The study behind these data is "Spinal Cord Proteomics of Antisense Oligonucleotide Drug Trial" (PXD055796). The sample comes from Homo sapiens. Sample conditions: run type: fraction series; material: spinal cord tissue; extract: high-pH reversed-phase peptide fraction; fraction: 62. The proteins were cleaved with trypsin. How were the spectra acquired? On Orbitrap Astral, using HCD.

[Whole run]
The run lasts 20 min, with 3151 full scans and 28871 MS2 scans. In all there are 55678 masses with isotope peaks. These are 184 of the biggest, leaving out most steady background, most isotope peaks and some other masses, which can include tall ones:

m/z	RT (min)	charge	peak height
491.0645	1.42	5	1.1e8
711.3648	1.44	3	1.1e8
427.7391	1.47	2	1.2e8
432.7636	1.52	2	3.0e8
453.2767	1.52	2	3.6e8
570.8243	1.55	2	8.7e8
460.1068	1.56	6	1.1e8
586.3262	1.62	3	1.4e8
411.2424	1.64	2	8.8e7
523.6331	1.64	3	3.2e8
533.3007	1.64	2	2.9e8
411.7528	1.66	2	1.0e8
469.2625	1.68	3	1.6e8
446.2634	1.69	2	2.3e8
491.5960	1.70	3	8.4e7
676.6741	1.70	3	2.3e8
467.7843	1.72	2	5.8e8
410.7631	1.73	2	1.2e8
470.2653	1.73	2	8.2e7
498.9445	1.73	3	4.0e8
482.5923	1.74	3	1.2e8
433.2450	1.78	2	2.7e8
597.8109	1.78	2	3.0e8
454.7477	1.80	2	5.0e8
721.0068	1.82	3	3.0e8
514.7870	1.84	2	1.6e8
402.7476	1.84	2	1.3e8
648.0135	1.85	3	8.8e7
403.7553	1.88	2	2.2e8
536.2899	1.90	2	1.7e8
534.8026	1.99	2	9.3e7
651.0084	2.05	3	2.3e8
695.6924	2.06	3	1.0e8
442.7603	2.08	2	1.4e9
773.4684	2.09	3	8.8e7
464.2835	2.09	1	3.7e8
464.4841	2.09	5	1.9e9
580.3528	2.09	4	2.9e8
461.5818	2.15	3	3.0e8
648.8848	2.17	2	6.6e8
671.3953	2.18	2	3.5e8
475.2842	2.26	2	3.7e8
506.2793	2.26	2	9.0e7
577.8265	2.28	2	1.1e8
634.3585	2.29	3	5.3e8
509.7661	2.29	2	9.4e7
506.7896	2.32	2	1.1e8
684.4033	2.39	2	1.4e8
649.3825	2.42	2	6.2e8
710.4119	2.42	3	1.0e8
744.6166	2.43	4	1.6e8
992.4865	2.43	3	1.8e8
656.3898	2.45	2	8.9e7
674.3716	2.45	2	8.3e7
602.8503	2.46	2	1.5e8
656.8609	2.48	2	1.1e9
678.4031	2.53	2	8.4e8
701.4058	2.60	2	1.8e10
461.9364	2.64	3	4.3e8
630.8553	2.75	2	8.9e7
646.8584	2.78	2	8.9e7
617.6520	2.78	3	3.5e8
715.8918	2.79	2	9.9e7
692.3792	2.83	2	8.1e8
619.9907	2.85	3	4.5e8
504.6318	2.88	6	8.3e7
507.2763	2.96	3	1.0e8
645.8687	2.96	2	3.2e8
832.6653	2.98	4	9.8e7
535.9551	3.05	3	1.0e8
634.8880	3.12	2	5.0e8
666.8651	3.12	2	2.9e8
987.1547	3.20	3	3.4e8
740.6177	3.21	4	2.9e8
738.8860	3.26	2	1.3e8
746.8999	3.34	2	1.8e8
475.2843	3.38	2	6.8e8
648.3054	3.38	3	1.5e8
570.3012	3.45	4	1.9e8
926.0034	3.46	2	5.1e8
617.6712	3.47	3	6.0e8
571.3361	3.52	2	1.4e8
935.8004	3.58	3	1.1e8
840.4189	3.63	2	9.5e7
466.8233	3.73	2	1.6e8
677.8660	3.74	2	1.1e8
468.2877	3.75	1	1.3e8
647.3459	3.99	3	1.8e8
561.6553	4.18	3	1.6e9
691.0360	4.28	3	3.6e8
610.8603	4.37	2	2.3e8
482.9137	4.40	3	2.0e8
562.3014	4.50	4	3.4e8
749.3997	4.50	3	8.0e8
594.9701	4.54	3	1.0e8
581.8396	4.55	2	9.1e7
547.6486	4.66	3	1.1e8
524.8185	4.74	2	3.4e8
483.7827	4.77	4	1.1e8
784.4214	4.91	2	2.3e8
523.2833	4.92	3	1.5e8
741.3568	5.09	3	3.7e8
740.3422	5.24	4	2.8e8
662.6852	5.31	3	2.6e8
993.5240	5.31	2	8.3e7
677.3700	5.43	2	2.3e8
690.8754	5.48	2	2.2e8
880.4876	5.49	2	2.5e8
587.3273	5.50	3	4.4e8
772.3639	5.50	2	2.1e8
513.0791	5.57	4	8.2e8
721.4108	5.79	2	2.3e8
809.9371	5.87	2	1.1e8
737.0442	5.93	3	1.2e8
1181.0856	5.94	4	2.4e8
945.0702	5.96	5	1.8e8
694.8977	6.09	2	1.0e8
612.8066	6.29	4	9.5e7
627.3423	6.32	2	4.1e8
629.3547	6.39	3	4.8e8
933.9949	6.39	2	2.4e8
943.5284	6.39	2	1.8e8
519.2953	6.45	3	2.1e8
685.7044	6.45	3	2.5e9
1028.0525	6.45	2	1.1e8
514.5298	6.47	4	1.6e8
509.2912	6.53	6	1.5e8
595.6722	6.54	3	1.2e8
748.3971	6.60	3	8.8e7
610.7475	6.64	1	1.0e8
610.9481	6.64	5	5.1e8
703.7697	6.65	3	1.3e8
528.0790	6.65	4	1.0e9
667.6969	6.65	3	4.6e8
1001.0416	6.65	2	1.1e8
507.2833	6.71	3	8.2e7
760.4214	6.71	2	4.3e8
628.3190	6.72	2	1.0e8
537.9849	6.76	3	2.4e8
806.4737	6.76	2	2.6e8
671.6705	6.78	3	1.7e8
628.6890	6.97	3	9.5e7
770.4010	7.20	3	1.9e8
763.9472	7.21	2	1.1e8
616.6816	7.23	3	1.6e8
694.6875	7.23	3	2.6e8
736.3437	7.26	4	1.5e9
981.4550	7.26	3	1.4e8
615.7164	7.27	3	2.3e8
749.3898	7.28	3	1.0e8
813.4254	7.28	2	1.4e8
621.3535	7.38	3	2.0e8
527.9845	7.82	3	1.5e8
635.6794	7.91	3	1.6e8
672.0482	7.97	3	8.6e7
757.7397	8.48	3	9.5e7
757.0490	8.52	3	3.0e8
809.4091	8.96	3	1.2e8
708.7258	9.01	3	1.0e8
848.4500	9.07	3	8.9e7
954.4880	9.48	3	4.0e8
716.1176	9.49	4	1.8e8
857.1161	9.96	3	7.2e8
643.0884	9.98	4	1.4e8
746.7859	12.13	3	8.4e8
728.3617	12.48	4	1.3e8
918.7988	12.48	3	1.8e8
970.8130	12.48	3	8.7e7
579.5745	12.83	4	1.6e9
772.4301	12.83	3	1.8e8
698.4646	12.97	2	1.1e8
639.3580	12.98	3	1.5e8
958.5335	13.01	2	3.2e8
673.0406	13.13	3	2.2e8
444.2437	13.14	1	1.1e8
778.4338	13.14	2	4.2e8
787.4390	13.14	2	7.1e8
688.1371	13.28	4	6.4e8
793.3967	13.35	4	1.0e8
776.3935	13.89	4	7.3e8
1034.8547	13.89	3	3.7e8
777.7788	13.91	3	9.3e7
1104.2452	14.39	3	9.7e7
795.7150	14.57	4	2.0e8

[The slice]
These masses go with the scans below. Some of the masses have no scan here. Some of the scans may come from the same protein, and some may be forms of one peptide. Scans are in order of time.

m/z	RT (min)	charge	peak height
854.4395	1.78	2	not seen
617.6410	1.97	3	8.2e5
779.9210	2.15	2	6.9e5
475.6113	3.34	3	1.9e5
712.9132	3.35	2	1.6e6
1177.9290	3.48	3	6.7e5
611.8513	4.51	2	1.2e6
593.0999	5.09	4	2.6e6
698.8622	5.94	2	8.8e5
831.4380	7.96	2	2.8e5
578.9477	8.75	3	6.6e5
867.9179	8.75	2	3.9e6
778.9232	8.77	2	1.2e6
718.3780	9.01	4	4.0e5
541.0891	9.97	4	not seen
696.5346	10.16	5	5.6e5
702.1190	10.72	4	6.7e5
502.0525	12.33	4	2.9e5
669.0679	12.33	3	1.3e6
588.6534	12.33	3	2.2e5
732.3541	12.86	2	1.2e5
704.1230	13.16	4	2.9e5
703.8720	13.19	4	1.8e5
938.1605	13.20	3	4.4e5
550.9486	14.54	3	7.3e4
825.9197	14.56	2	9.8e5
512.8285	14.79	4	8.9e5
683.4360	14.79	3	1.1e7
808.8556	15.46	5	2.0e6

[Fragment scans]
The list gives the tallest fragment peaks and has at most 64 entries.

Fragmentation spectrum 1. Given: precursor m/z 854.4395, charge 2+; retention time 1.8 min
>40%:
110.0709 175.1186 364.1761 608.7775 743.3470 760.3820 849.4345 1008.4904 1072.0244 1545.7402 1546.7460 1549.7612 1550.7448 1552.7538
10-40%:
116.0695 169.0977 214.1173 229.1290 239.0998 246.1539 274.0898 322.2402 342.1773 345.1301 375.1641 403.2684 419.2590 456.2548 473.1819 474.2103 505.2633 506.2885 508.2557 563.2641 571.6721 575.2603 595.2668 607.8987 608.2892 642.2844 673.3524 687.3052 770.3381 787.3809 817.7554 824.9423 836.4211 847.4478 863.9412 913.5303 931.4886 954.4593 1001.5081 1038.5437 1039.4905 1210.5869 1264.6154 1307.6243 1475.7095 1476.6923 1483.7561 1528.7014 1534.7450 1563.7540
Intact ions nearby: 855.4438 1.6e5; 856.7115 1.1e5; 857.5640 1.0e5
Fragment matches: 175.1186: y1 | 229.1290: y2-17 | 246.1539: y2 | 419.2590: b1 | 474.2103: y4-17 | 506.2885: b2 | 575.2603: y5-17 | 743.3470: y7-17 | 760.3820: y7 | 849.4345: b5 | 931.4886: b6-17
Shortlist:
1. [TMTpro]-NSQQSVPATMNAR (99%)
Source protein: Tenascin-R (TNR, Q92752)

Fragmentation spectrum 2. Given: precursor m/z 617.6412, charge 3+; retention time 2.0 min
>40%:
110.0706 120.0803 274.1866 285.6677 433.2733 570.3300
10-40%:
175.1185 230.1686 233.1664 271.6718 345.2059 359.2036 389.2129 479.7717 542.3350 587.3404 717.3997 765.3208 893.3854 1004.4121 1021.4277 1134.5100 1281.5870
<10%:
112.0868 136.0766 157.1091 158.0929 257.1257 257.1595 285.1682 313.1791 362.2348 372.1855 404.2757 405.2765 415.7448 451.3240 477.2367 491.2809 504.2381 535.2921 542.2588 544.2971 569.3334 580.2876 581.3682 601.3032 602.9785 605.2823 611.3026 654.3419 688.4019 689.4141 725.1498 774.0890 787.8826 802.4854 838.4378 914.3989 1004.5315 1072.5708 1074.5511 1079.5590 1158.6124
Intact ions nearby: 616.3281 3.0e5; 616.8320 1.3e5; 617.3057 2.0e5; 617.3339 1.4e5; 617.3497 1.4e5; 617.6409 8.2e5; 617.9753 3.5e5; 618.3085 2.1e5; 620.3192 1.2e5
Fragment matches: 110.0706: imm(H) | 112.0868: imm(R-17) | 120.0803: imm(F) | 157.1091: y1-18 | 158.0929: y1-17 | 175.1185: y1 | 257.1257: internal QQ | 257.1595: y2-17 | 274.1866: y2 | 285.6677: b2(2+) | 359.2036: b3(2+) | 372.1855: y3-17 | 389.2129: y3 | 405.2765: a1 | 415.7448: b4(2+) | 433.2733: b1 | 479.7717: b5(2+) | 504.2381: y4 | 535.2921: b6-17(2+) | 542.3350: a2 | 570.3300: b2 | 605.2823: y5 | 689.4141: a3 | 717.3997: b3 | 765.3208: y6 | 893.3854: y7 | 1004.4121: y8-17 | 1021.4277: y8 | 1134.5100: y9 | 1281.5870: y10
Shortlist:
1. [TMTpro]-QHFIQQC[Carbamidomethyl]TDDVR (99%)
Source protein: Coactosin-like protein (COTL1, Q14019)

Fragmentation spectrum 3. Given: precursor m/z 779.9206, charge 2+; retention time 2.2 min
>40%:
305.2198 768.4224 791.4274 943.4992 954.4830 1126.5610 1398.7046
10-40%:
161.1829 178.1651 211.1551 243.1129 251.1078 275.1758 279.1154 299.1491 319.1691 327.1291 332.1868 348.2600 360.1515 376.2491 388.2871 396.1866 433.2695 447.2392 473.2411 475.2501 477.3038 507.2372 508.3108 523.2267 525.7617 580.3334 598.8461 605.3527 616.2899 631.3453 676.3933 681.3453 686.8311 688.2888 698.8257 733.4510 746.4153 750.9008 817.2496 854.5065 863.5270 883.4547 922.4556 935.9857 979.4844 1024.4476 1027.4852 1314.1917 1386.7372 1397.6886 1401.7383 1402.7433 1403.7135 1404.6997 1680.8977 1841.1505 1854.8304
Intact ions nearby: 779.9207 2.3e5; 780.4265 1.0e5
Fragment matches: 348.2600: a1 | 376.2491: b1 | 477.3038: b2 | 605.3527: b3 | 676.3933: b4 | 768.4224: y4 | 791.4274: b5 | 883.4547: y5 | 922.4556: b6 | 954.4830: y6 | 979.4844: b7
Shortlist:
1. [TMTpro]-ATQADMGEK[TMTpro] (99%)
Source protein: FYVE and coiled-coil domain-containing protein 1 (FYCO1, Q9BQS8)

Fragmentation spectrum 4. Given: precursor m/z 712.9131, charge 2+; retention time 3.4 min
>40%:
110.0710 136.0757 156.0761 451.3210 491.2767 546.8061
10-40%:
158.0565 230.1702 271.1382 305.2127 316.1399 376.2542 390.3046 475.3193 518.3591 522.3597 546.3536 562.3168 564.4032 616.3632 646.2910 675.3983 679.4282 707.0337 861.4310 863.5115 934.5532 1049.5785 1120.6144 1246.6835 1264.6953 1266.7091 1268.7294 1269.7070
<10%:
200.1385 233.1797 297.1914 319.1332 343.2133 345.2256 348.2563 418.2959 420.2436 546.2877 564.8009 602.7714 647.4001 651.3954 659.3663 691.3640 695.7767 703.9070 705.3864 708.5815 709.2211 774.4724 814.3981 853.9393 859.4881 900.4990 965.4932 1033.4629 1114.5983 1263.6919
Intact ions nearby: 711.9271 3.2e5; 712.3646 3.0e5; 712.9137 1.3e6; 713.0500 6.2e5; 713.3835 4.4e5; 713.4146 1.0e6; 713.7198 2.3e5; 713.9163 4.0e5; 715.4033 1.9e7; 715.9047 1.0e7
Fragment matches: 305.2127: whole tag | 348.2563: a1 | 376.2542: b1 | 451.3210: y1 | 491.2767: b2 | 562.3168: b3 | 564.4032: y2 | 659.3663: b4 | 679.4282: y3 | 703.9070: parent-18(2+) | 861.4310: b6 | 863.5115: y5 | 934.5532: y6 | 1049.5785: y7
Shortlist:
1. [TMTpro]-ADAPSDLK[TMTpro] (99%)
Source protein: [F-actin]-monooxygenase MICAL3 (MICAL3, Q7RTP6)

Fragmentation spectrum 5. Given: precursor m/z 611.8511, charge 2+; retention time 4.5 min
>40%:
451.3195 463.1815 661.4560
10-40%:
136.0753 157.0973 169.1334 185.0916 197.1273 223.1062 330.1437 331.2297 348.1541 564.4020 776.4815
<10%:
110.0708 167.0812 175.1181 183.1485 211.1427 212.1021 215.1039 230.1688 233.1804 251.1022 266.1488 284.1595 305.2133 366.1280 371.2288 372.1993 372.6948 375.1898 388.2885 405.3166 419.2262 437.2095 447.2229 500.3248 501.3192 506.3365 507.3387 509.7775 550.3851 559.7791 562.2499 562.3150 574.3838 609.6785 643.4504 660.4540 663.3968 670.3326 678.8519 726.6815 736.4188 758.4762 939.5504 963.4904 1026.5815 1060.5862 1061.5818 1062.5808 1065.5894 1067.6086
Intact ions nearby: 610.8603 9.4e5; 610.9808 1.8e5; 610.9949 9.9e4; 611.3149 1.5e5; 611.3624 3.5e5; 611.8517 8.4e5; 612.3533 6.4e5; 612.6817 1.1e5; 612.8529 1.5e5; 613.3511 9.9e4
Fragment matches: 136.0753: imm(Y) | 157.0973: internal PS-28 | 167.0812: internal PS-18 | 169.1334: a2 | 183.1485: internal PL-28 | 185.0916: internal PS | 197.1273: b2 | 211.1427: internal PL | 223.1062: internal SY-28 | 251.1022: internal SY | 266.1488: b3-18 | 284.1595: b3 | 305.2133: whole tag | 330.1437: internal PSY-18 | 348.1541: internal PSY | 366.1280: internal SYD | 419.2262: a4 | 447.2229: b4 | 451.3195: y1 | 463.1815: internal PSYD | 562.2499: b5 | 562.3150: y7(2+) | 564.4020: y2 | 661.4560: y3 | 758.4762: y4-18 | 776.4815: y4 | 939.5504: y5 | 1026.5815: y6
Shortlist:
1. VPSYDPLK[TMTpro] (99%)
Source protein: 5'-nucleotidase (NT5E, P21589)

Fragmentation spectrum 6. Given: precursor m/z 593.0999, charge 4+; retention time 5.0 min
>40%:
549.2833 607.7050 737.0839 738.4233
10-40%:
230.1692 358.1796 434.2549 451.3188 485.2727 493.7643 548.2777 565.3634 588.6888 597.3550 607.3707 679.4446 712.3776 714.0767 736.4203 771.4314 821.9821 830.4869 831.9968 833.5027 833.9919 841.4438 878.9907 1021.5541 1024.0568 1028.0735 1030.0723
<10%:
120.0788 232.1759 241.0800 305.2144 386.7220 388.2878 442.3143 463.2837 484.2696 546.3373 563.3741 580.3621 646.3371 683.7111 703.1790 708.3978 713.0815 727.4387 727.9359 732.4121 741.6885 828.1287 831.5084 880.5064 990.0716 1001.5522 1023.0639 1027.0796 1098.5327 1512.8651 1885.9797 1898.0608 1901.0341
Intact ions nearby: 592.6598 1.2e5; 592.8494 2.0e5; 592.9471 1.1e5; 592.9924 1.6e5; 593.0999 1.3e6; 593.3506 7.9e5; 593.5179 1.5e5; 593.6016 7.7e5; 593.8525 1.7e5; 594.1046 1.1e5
Fragment matches: 305.2144: whole tag | 434.2549: b1 | 442.3143: y2(2+) | 451.3188: y1 | 485.2727: b6-17(2+) | 549.2833: b2 | 563.3741: y4(2+) | 607.7050: y10(3+) | 646.3371: b3 | 727.9359: y7(2+) | 1901.0341: b11-18
Shortlist:
1. [TMTpro]-EDPIRAEEELK[TMTpro]K[TMTpro] (99%)
Source protein: Phospholipase D1 (PLD1, Q13393)

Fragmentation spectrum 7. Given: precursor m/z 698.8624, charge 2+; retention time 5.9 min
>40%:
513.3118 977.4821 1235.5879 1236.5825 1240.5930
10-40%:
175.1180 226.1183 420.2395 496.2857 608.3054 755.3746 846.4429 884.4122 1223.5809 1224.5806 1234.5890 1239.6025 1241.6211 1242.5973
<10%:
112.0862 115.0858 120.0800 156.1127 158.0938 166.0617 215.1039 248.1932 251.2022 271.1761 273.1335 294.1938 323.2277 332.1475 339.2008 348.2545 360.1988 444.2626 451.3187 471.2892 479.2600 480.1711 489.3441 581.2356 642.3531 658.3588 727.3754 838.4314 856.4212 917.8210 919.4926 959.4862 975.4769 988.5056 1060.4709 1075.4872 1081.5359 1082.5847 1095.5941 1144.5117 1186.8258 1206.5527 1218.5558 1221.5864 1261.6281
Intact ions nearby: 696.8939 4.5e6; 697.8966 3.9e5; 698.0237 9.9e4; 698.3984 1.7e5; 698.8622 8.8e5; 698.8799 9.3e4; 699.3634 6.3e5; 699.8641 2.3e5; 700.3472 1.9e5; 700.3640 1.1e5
Fragment matches: 112.0862: imm(R-17) | 120.0800: imm(F) | 158.0938: y1-17 | 175.1180: y1 | 271.1761: y2-17 | 339.2008: internal PQI | 420.2395: b1 | 496.2857: y4-17 | 513.3118: y4 | 608.3054: b3 | 642.3531: y5 | 727.3754: a4 | 755.3746: b4 | 846.4429: y7 | 856.4212: a5 | 884.4122: b5 | 977.4821: y8
Shortlist:
1. [TMTpro]-DMGFEPQIR (99%)
Source protein: Probable ATP-dependent RNA helicase DDX5 (DDX5, P17844) (or a close relative)

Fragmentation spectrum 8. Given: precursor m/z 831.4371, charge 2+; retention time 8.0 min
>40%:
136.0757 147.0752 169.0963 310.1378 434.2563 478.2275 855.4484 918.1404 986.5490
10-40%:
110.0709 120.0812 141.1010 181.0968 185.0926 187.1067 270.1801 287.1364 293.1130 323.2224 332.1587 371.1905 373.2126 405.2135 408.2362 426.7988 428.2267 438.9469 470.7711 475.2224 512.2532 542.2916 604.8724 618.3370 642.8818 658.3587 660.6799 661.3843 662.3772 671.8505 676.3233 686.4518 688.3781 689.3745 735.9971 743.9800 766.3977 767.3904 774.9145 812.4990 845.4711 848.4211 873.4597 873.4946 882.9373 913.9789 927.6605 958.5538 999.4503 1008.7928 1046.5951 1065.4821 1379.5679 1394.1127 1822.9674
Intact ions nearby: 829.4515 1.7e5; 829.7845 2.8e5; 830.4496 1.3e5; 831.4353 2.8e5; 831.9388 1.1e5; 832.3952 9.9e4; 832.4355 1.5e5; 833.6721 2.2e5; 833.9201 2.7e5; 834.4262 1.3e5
Fragment matches: 136.0757: imm(Y) | 147.0752: y1 | 293.1130: y2-17 | 310.1378: y2 | 332.1587: internal PAY | 434.2563: b1 | 478.2275: y4 | 618.3370: b3 | 661.3843: a4 | 676.3233: y6 | 689.3745: b4 | 855.4484: b6-18 | 873.4597: b6 | 986.5490: b7
Shortlist:
1. [TMTpro]-EPSAPSIPTPAYQ (99%)
Source protein: Programmed cell death 6-interacting protein (PDCD6IP, Q8WUM4)

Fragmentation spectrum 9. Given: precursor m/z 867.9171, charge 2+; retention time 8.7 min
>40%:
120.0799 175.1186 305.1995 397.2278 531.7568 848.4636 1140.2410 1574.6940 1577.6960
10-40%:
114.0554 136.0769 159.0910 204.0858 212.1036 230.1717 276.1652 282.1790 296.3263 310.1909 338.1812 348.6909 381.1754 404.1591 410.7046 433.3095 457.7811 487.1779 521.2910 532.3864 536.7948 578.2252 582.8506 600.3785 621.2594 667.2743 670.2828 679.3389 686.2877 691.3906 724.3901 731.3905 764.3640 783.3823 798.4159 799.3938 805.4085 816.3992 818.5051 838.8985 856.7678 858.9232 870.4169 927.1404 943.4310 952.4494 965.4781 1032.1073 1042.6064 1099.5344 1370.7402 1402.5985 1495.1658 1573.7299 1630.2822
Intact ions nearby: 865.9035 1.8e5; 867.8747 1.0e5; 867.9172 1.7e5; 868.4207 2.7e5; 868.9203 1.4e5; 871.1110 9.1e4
Fragment matches: 120.0799: imm(F) | 136.0769: imm(Y) | 175.1186: y1 | 404.1591: y3-17 | 521.2910: b2 | 783.3823: b4 | 858.9232: parent-18(2+) | 870.4169: b5 | 952.4494: y8 | 965.4781: b6-18 | 1099.5344: y9
Shortlist:
1. [TMTpro]-SEDFSLPAYMDR (90%)
Source protein: Cytochrome c oxidase subunit 4 isoform 1, mitochondrial (COX4I1, P13073)

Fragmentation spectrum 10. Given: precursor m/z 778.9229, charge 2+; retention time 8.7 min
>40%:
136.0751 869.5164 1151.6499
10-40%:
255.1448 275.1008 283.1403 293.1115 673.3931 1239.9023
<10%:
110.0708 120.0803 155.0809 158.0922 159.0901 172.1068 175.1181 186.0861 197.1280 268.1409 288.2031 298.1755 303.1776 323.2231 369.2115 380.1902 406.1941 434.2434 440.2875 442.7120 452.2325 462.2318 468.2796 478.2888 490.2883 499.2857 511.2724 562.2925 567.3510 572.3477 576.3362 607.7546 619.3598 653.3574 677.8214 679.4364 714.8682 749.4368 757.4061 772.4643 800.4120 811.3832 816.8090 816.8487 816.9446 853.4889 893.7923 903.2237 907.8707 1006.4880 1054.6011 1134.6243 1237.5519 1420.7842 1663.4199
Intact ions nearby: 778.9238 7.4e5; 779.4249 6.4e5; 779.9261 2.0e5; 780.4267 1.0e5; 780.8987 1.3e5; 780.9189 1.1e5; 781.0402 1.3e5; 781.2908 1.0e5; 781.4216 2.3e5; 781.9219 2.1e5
Fragment matches: 136.0751: imm(Y) | 155.0809: internal PG | 158.0922: y1-17 | 175.1181: y1 | 186.0861: internal GQ | 197.1280: internal PV | 275.1008: b2-18 | 283.1403: internal PGQ | 293.1115: b2 | 298.1755: internal PVT | 303.1776: y2 | 369.2115: internal PVTA | 380.1902: internal PGQP | 406.1941: b3 | 468.2796: internal PVTAV | 490.2883: y9-18(2+) | 499.2857: y9(2+) | 567.3510: internal PVTAVV | 572.3477: y5 | 576.3362: y11(2+) | 673.3931: y6 | 772.4643: y7 | 869.5164: y8 | 1054.6011: y10 | 1134.6243: y11-17 | 1151.6499: y11
Shortlist:
1. [Acetyl]-SYIPGQPVTAVVQR (99%)
Source protein: Tax1-binding protein 3 (TAX1BP3, O14907)

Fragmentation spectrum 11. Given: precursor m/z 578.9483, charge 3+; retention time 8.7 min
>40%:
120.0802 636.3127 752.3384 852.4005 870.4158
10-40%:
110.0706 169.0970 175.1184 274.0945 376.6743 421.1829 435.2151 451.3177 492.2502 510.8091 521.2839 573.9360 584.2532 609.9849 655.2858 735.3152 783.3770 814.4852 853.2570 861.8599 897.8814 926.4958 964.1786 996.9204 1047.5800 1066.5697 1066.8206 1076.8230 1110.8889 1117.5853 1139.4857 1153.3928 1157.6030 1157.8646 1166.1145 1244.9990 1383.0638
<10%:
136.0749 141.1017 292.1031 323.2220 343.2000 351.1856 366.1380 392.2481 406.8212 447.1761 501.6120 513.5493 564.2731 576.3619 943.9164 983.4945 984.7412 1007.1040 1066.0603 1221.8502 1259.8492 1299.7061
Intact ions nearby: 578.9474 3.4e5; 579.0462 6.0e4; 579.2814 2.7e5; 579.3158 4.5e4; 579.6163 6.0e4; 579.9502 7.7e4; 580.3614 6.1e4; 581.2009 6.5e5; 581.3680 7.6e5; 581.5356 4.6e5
Same neutral mass as scan 9, in a different charge state and at about the same time. Shared peaks include scan 9's b2, b4, b5 and y1.
Fragment matches: 120.0802: imm(F) | 136.0749: imm(Y) | 141.1017: internal PA-28 | 169.0970: internal PA | 175.1184: y1 | 376.6743: y6(2+) | 392.2481: b1 | 421.1829: y3 | 521.2839: b2 | 584.2532: y4 | 636.3127: b3 | 655.2858: y5 | 735.3152: y6-17 | 752.3384: y6 | 783.3770: b4 | 852.4005: b5-18 | 870.4158: b5 | 983.4945: b6
Shortlist:
1. [TMTpro]-SEDFSLPAYMDR (99%)
Source protein: Cytochrome c oxidase subunit 4 isoform 1, mitochondrial (COX4I1, P13073)

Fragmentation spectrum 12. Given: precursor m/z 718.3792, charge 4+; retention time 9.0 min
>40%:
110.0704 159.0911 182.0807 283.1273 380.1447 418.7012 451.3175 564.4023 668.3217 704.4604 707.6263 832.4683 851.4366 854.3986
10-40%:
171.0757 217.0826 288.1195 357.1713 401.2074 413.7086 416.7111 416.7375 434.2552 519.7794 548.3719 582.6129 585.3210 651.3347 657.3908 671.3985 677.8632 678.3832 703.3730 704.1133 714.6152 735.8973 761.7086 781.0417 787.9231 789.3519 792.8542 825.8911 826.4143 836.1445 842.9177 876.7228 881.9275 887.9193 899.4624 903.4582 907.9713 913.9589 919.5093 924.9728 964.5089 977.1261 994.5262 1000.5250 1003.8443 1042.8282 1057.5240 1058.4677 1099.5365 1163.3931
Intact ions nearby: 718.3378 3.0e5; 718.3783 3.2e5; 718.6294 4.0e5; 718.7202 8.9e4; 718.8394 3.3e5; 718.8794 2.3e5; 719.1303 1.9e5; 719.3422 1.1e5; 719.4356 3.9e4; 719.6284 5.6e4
Fragment matches: 110.0704: imm(H) | 434.2552: b1 | 451.3175: y1 | 519.7794: b7-18(2+) | 585.3210: b8(2+) | 651.3347: y14(3+) | 677.8632: b10(2+) | 832.4683: b5 | 842.9177: y12-17(2+) | 851.4366: y12(2+) | 881.9275: b13(2+) | 899.4624: y13-17(2+) | 907.9713: y13(2+) | 919.5093: b6
Shortlist:
1. [TMTpro]-EGLDISHLQGQEELLSSQEK[TMTpro] and a sodium ion in place of a proton (+21.982 Da), position not fixed by the fragments (40%)
Source protein: Solute carrier family 12 member 2 (SLC12A2, P55011), if the peptide is right

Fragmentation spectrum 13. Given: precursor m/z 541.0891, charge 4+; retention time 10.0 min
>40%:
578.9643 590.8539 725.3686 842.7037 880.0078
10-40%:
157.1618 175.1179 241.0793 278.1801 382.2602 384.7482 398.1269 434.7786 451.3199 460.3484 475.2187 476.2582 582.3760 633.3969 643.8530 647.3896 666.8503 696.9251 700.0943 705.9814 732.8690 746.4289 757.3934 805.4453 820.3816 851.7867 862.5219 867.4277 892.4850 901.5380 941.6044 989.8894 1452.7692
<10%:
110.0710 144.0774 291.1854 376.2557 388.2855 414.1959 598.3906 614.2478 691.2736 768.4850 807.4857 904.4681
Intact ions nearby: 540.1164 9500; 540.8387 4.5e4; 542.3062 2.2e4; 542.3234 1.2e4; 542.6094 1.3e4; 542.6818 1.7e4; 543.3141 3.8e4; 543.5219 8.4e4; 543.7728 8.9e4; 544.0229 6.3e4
Fragment matches: 291.1854: y2-17(2+) | 384.7482: y4(2+) | 434.7786: b2(2+) | 451.3199: y1 | 590.8539: b5(2+) | 598.3906: y2 | 647.3896: b6(2+) | 696.9251: b7(2+) | 768.4850: y4
Shortlist:
1. [TMTpro]-MK[TMTpro]PNTLVLGFK[TMTpro] isolated at M+1 (99%)
Source protein: Solute carrier family 12 member 2 (SLC12A2, P55011)

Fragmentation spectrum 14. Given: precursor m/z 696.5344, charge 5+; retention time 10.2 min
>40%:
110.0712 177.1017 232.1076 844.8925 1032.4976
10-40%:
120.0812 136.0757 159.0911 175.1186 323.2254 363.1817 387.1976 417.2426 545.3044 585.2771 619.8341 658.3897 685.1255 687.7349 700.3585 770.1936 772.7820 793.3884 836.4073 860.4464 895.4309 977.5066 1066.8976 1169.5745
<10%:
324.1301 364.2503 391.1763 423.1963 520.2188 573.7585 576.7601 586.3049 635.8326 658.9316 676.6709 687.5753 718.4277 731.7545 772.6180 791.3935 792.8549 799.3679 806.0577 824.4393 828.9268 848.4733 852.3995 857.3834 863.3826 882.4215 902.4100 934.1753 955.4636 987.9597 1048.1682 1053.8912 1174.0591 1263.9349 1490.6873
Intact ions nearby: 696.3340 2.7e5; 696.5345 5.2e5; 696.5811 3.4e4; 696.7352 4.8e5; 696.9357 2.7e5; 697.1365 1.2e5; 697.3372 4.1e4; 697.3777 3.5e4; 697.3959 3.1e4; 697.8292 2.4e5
Fragment matches: 110.0712: imm(H) | 120.0812: imm(F) | 159.0911: imm(W) | 175.1186: y1 | 635.8326: y12(2+) | 792.8549: b10-18(2+) | 828.9268: y15(2+) | 902.4100: b12-17(2+)
Shortlist:
1. [TMTpro]-HTDEMFWN[Deamidated]HVSMC[Carbamidomethyl]ILNGGGIRSPIDER isolated at M+2 (25%)
2. [TMTpro]-HTDEMFWNHVSMC[Carbamidomethyl]ILN[Deamidated]GGGIRSPIDER isolated at M+2 (10%)
Source protein: 5'-nucleotidase (NT5E, P21589), if the peptide is right

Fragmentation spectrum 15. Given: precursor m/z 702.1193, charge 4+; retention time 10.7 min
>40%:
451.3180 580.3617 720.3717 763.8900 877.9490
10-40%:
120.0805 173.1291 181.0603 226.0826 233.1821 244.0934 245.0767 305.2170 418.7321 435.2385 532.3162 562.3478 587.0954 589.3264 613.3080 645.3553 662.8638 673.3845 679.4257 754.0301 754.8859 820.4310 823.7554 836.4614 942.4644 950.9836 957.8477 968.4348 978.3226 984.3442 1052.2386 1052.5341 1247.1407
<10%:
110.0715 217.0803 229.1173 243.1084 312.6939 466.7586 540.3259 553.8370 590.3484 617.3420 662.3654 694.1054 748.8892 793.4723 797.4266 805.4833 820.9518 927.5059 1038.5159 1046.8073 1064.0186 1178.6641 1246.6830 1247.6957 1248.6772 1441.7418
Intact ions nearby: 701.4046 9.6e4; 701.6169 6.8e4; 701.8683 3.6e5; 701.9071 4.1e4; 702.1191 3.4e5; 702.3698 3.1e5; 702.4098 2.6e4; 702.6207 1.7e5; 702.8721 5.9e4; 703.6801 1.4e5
Fragment matches: 120.0805: imm(F) | 217.0803: internal DE-28 | 229.1173: internal DL | 243.1084: internal QN | 245.0767: internal DE | 312.6939: b2(2+) | 418.7321: b4(2+) | 451.3180: y1 | 466.7586: b5-17(2+) | 562.3478: y2-18 | 580.3617: y2 | 589.3264: b7(2+) | 662.8638: b8(2+) | 679.4257: y3 | 720.3717: b9(2+) | 754.8859: b10-18(2+) | 763.8900: b10(2+) | 793.4723: y4 | 820.4310: b11(2+) | 836.4614: b4 | 877.9490: b12(2+) | 942.4644: b13(2+)
Shortlist:
1. [TMTpro]-YRPDLIDFDSLDEQNVEK[TMTpro] isolated at M+1 (99%)
Source protein: [F-actin]-monooxygenase MICAL3 (MICAL3, Q7RTP6)

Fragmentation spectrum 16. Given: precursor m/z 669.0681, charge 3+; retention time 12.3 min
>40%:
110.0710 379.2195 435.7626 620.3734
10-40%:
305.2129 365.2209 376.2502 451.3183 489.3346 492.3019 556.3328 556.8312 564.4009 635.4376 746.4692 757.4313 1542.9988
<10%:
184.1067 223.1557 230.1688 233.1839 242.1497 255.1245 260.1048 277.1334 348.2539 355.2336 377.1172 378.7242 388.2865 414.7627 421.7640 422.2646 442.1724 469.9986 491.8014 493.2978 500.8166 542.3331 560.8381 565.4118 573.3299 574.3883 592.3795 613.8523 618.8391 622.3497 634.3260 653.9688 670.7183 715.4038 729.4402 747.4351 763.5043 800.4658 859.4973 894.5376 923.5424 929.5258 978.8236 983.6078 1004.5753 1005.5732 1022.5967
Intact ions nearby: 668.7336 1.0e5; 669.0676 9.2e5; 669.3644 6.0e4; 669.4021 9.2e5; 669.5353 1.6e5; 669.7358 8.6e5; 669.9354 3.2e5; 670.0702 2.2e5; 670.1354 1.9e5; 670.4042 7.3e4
Fragment matches: 110.0710: imm(H) | 242.1497: internal LQ | 260.1048: internal QM | 305.2129: whole tag | 348.2539: a1 | 355.2336: internal LLQ | 376.2502: b1 | 379.2195: b4(2+) | 435.7626: b5(2+) | 451.3183: y1 | 489.3346: b2 | 492.3019: b6(2+) | 556.3328: b7(2+) | 556.8312: b7(2+) M+1 | 564.4009: y2 | 592.3795: a3 | 620.3734: b3 | 635.4376: y3 | 729.4402: a4 | 746.4692: y4-17 | 757.4313: b4 | 763.5043: y4 | 894.5376: y5 | 983.6078: b6 | 1005.5732: y6-17 | 1022.5967: y6
Shortlist:
1. [TMTpro]-AIMHLLQMQALK[TMTpro] (99%)
Source protein: Focadhesin (FOCAD, Q5VW36)

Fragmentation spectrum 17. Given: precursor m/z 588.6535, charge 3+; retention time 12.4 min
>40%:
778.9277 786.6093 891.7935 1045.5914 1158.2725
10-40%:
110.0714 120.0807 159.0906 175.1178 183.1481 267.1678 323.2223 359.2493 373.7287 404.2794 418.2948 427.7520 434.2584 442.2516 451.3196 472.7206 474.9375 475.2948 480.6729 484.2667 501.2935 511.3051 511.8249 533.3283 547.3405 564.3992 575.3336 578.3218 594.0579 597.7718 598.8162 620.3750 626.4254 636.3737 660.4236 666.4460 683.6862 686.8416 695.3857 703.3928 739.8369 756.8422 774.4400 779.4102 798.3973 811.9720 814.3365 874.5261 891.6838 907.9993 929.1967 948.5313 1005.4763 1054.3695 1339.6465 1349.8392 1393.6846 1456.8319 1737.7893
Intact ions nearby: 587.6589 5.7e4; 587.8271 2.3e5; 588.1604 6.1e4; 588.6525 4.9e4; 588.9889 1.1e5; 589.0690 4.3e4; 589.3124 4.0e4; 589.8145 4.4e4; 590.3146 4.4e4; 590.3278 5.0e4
Fragment matches: 159.0906: imm(W) | 175.1178: y1 | 434.2584: b1 | 547.3405: b2 | 575.3336: y4 | 660.4236: b3 | 874.5261: b5 | 1005.4763: y8
Shortlist:
1. [TMTpro]-ELIVDAEDTWIR (99%)
Source protein: Tenascin-R (TNR, Q92752)

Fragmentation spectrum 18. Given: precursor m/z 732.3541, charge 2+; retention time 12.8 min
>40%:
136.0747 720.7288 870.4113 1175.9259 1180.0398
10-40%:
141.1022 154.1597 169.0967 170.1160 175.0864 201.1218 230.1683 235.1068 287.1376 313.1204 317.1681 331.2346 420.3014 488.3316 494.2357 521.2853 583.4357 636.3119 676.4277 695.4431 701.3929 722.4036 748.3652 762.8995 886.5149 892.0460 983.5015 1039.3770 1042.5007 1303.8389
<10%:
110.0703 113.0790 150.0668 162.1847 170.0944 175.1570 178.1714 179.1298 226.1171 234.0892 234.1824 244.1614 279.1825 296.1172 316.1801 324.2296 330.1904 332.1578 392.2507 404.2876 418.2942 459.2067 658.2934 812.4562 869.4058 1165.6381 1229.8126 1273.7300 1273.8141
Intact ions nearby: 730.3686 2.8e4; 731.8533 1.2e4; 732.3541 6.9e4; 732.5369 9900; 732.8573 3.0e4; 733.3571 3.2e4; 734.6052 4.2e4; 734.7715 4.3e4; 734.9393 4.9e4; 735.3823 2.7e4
Against scan 11, this peptide measures about 271.13 Da lighter. Recurring here: that scan's b2, b3, b5 and b6. Moved by the same mass: that scan's y4 to 313.1204 (y2 here).
Fragment matches: 136.0747: imm(Y) | 313.1204: y2 | 332.1578: internal PAY | 521.2853: b2 | 636.3119: b3 | 870.4113: b5 | 983.5015: b6
Shortlist:
1. [TMTpro]-SEDFSLPAYM (99%)
Source protein: Cytochrome c oxidase subunit 4 isoform 1, mitochondrial (COX4I1, P13073)

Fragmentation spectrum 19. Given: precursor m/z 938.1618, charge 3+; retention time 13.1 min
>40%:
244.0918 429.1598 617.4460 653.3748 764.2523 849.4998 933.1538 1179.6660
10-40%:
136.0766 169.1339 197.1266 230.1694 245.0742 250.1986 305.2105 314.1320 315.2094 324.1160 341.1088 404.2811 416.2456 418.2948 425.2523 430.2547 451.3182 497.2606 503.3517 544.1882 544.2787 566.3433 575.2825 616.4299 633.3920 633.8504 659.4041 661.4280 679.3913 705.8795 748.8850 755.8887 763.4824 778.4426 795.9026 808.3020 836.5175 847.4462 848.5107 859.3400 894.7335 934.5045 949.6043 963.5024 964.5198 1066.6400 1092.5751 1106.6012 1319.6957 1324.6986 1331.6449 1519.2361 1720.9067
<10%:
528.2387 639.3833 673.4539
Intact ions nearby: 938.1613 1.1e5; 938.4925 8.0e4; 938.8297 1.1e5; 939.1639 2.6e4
Fragment matches: 136.0766: imm(Y) | 305.2105: whole tag | 314.1320: internal PSE | 404.2811: b1 | 416.2456: y5-18(2+) | 425.2523: y5(2+) | 429.1598: internal DPSE | 451.3182: y1 | 503.3517: b2 | 566.3433: y2 | 616.4299: b3 | 653.3748: y3 | 673.4539: b4 | 836.5175: b5 | 849.4998: y5 | 949.6043: b6 | 964.5198: y6 | 1092.5751: y7 | 1179.6660: b8 | 1720.9067: b13
Shortlist:
1. [TMTpro]-VVLGYLDDPSEDIQDPVSDK[TMTpro] (99%)
Source protein: Phospholipase D1 (PLD1, Q13393)

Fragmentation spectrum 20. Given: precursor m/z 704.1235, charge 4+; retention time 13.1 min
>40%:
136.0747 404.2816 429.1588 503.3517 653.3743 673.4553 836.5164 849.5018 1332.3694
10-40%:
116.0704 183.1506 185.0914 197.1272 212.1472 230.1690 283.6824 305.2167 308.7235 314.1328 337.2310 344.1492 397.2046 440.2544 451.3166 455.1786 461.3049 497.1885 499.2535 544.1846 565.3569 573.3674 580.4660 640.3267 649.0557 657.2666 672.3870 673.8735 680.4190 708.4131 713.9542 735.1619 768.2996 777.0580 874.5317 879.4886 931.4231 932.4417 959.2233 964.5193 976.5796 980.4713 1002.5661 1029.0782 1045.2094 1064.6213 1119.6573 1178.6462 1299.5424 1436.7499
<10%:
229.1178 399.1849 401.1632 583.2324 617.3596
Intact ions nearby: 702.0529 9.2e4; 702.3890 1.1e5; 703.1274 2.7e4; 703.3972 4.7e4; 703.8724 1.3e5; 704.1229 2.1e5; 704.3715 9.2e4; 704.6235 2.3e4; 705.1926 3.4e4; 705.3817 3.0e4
Fragment matches: 136.0747: imm(Y) | 185.0914: internal PS | 197.1272: internal PV | 229.1178: internal LD | 283.6824: y2(2+) | 314.1328: internal PSE | 399.1849: internal DPVS | 404.2816: b1 | 429.1588: internal DPSE | 451.3166: y1 | 503.3517: b2 | 653.3743: y3 | 673.4553: b4 | 836.5164: b5 | 849.5018: y5 | 932.4417: y14(2+) | 964.5193: y6 | 980.4713: y15-17(2+) | 1064.6213: b7
Shortlist:
1. [TMTpro]-VVLGYLDDPSEDIQDPVSDK[TMTpro] isolated at M+1 (99%)
Source protein: Phospholipase D1 (PLD1, Q13393)

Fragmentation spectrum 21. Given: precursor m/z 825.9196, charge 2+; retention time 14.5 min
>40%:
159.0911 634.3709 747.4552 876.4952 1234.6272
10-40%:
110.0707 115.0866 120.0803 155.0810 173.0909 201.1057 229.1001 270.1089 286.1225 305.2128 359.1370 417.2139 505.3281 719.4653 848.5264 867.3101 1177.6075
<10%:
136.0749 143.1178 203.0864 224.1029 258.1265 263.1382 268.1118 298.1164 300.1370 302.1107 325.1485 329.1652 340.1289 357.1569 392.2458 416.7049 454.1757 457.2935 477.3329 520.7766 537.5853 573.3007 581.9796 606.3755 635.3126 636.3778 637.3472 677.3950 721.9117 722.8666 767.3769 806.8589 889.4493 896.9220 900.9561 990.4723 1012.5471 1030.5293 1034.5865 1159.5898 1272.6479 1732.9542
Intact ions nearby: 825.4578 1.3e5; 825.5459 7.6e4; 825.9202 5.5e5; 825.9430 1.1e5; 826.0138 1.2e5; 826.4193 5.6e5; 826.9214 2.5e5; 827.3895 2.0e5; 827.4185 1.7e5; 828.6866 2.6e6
Fragment matches: 155.0810: internal GP | 159.0911: imm(W) | 201.1057: internal PM-28 | 203.0864: internal MA | 229.1001: internal PM | 270.1089: internal DGP | 286.1225: internal GPM | 300.1370: internal PMA | 302.1107: internal WD | 305.2128: whole tag | 357.1569: internal GPMA | 359.1370: internal WDG | 392.2458: b1 | 417.2139: y4 | 477.3329: a2 | 505.3281: b2 | 606.3755: a3 | 634.3709: b3 | 719.4653: a4 | 747.4552: b4 | 876.4952: b5 | 1159.5898: b7-18 | 1177.6075: b7 | 1234.6272: b8
Shortlist:
1. [TMTpro]-SIELEWDGPMAV (99%)
Source protein: Tenascin-R (TNR, Q92752)

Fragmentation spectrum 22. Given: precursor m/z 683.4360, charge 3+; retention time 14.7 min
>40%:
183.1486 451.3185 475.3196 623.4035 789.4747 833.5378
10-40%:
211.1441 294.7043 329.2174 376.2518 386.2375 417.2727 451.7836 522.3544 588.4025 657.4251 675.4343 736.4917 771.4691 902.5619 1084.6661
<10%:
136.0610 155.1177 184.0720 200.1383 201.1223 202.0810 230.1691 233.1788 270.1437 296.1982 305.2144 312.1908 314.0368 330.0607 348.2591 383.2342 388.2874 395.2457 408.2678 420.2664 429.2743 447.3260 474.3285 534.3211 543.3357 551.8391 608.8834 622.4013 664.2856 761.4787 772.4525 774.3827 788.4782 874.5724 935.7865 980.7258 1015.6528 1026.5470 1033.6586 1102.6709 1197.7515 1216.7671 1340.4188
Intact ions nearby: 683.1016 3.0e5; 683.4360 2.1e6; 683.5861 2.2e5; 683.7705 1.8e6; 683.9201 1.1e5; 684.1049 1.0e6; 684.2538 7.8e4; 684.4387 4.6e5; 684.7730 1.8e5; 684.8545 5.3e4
Fragment matches: 183.1486: internal LP-28 | 184.0720: internal SN-18 | 201.1223: internal IS | 202.0810: internal SN | 211.1441: internal LP | 305.2144: whole tag | 312.1908: internal PIT | 348.2591: a1 | 376.2518: b1 | 408.2678: y5-18(2+) | 417.2727: y5(2+) | 447.3260: a2 | 451.3185: y1 | 475.3196: b2 | 522.3544: y2 | 588.4025: b3 | 623.4035: y3 | 657.4251: b4-18 | 675.4343: b4 | 736.4917: y4 | 761.4787: a5 | 771.4691: b5-18 | 772.4525: b5-17 | 789.4747: b5 | 833.5378: y5 | 902.5619: b6 | 1015.6528: b7 | 1033.6586: y7 | 1084.6661: b8-18 | 1102.6709: b8 | 1197.7515: b9-18
Shortlist:
1. [TMTpro]-AVISNILSLPITAK[TMTpro] (99%)
Source protein: Tenascin-R (TNR, Q92752)

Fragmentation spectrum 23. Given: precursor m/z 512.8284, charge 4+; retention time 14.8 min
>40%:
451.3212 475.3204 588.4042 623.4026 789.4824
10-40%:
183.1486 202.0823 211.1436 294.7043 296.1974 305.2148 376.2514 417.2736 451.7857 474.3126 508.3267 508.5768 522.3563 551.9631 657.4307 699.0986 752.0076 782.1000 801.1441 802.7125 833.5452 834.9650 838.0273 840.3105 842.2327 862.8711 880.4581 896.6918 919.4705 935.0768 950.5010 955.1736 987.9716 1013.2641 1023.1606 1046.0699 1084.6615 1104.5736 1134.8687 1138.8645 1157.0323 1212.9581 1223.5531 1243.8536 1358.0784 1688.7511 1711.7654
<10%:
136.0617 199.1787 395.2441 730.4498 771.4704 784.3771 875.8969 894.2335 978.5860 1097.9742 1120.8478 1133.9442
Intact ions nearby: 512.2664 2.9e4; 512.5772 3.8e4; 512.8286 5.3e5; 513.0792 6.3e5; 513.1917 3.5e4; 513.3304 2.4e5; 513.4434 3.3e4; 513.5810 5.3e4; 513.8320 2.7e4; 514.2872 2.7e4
Same neutral mass as scan 22, in a different charge state and at about the same time. Shared peaks include scan 22's b2, b3, b5, y1, y2, y3, y5 and y5(2+).
Fragment matches: 183.1486: internal LP-28 | 202.0823: internal SN | 211.1436: internal LP | 305.2148: whole tag | 376.2514: b1 | 417.2736: y5(2+) | 451.3212: y1 | 475.3204: b2 | 508.3267: parent-18(4+) | 508.5768: parent-17(4+) | 522.3563: y2 | 588.4042: b3 | 623.4026: y3 | 657.4307: b4-18 | 771.4704: b5-18 | 789.4824: b5 | 833.5452: y5 | 1084.6615: b8-18
Shortlist:
1. [TMTpro]-AVISNILSLPITAK[TMTpro] (99%)
Source protein: Tenascin-R (TNR, Q92752)

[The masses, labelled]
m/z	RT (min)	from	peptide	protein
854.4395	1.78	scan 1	[TMTpro]-NSQQSVPATMNAR	TNR
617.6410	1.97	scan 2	[TMTpro]-QHFIQQC[Carbamidomethyl]TDDVR	COTL1
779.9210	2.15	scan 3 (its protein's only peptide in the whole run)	[TMTpro]-ATQADMGEK[TMTpro]	FYCO1 (rests on one peptide)
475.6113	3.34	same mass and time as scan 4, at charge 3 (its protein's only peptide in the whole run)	[TMTpro]-ADAPSDLK[TMTpro]	MICAL3 (rests on one peptide)
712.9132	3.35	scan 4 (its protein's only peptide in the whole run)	[TMTpro]-ADAPSDLK[TMTpro]	MICAL3 (rests on one peptide)
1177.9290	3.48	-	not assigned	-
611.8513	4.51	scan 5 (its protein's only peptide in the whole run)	VPSYDPLK[TMTpro]	NT5E (rests on one peptide)
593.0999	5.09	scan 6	[TMTpro]-EDPIRAEEELK[TMTpro]K[TMTpro]	PLD1
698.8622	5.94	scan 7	[TMTpro]-DMGFEPQIR	DDX5 (or a close relative)
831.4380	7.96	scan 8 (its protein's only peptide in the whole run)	[TMTpro]-EPSAPSIPTPAYQ	PDCD6IP (rests on one peptide)
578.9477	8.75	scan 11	[TMTpro]-SEDFSLPAYMDR	COX4I1
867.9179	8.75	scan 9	[TMTpro]-SEDFSLPAYMDR	COX4I1
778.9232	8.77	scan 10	[Acetyl]-SYIPGQPVTAVVQR	TAX1BP3
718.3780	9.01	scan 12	[TMTpro]-EGLDISHLQGQEELLSSQEK[TMTpro] + a sodium ion in place of a proton (+21.982 Da) (site open) (only a guess)	SLC12A2, if the peptide is right
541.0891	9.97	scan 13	[TMTpro]-MK[TMTpro]PNTLVLGFK[TMTpro] isolated at M+1	SLC12A2
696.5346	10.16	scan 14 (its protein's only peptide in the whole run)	[TMTpro]-HTDEMFWN[Deamidated]HVSMC[Carbamidomethyl]ILNGGGIRSPIDER isolated at M+2 (only a guess)	NT5E, if the peptide is right (rests on one peptide)
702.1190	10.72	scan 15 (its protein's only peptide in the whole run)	[TMTpro]-YRPDLIDFDSLDEQNVEK[TMTpro] isolated at M+1	MICAL3 (rests on one peptide)
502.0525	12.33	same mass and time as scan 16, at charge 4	[TMTpro]-AIMHLLQMQALK[TMTpro]	FOCAD
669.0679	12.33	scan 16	[TMTpro]-AIMHLLQMQALK[TMTpro]	FOCAD
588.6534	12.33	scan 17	[TMTpro]-ELIVDAEDTWIR	TNR
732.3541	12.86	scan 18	[TMTpro]-SEDFSLPAYM	COX4I1
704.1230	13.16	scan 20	[TMTpro]-VVLGYLDDPSEDIQDPVSDK[TMTpro] isolated at M+1	PLD1
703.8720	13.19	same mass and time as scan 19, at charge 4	[TMTpro]-VVLGYLDDPSEDIQDPVSDK[TMTpro]	PLD1
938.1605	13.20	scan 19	[TMTpro]-VVLGYLDDPSEDIQDPVSDK[TMTpro]	PLD1
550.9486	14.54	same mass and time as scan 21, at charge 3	[TMTpro]-SIELEWDGPMAV	TNR
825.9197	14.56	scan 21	[TMTpro]-SIELEWDGPMAV	TNR
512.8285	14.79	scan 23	[TMTpro]-AVISNILSLPITAK[TMTpro]	TNR
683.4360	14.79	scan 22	[TMTpro]-AVISNILSLPITAK[TMTpro]	TNR
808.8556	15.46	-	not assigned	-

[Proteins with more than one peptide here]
- Scans 1, 17, 21, 22 and 23: 4 peptides of Tenascin-R (TNR, Q92752). These scans cover residues 341-352, 397-410, 671-683 and 1084-1095 of its 1358 residues.
- Scans 4 and 15: 2 peptides of [F-actin]-monooxygenase MICAL3 (MICAL3, Q7RTP6). These scans cover residues 560-577 and 1210-1217 of its 2002 residues.
- Scans 6, 19 and 20: 2 peptides of Phospholipase D1 (PLD1, Q13393). These scans cover residues 962-981 and 1028-1039 of its 1074 residues.
- Scans 9, 11 and 18: 2 peptides of Cytochrome c oxidase subunit 4 isoform 1, mitochondrial (COX4I1, P13073). These scans cover residues 30-41 of its 169 residues.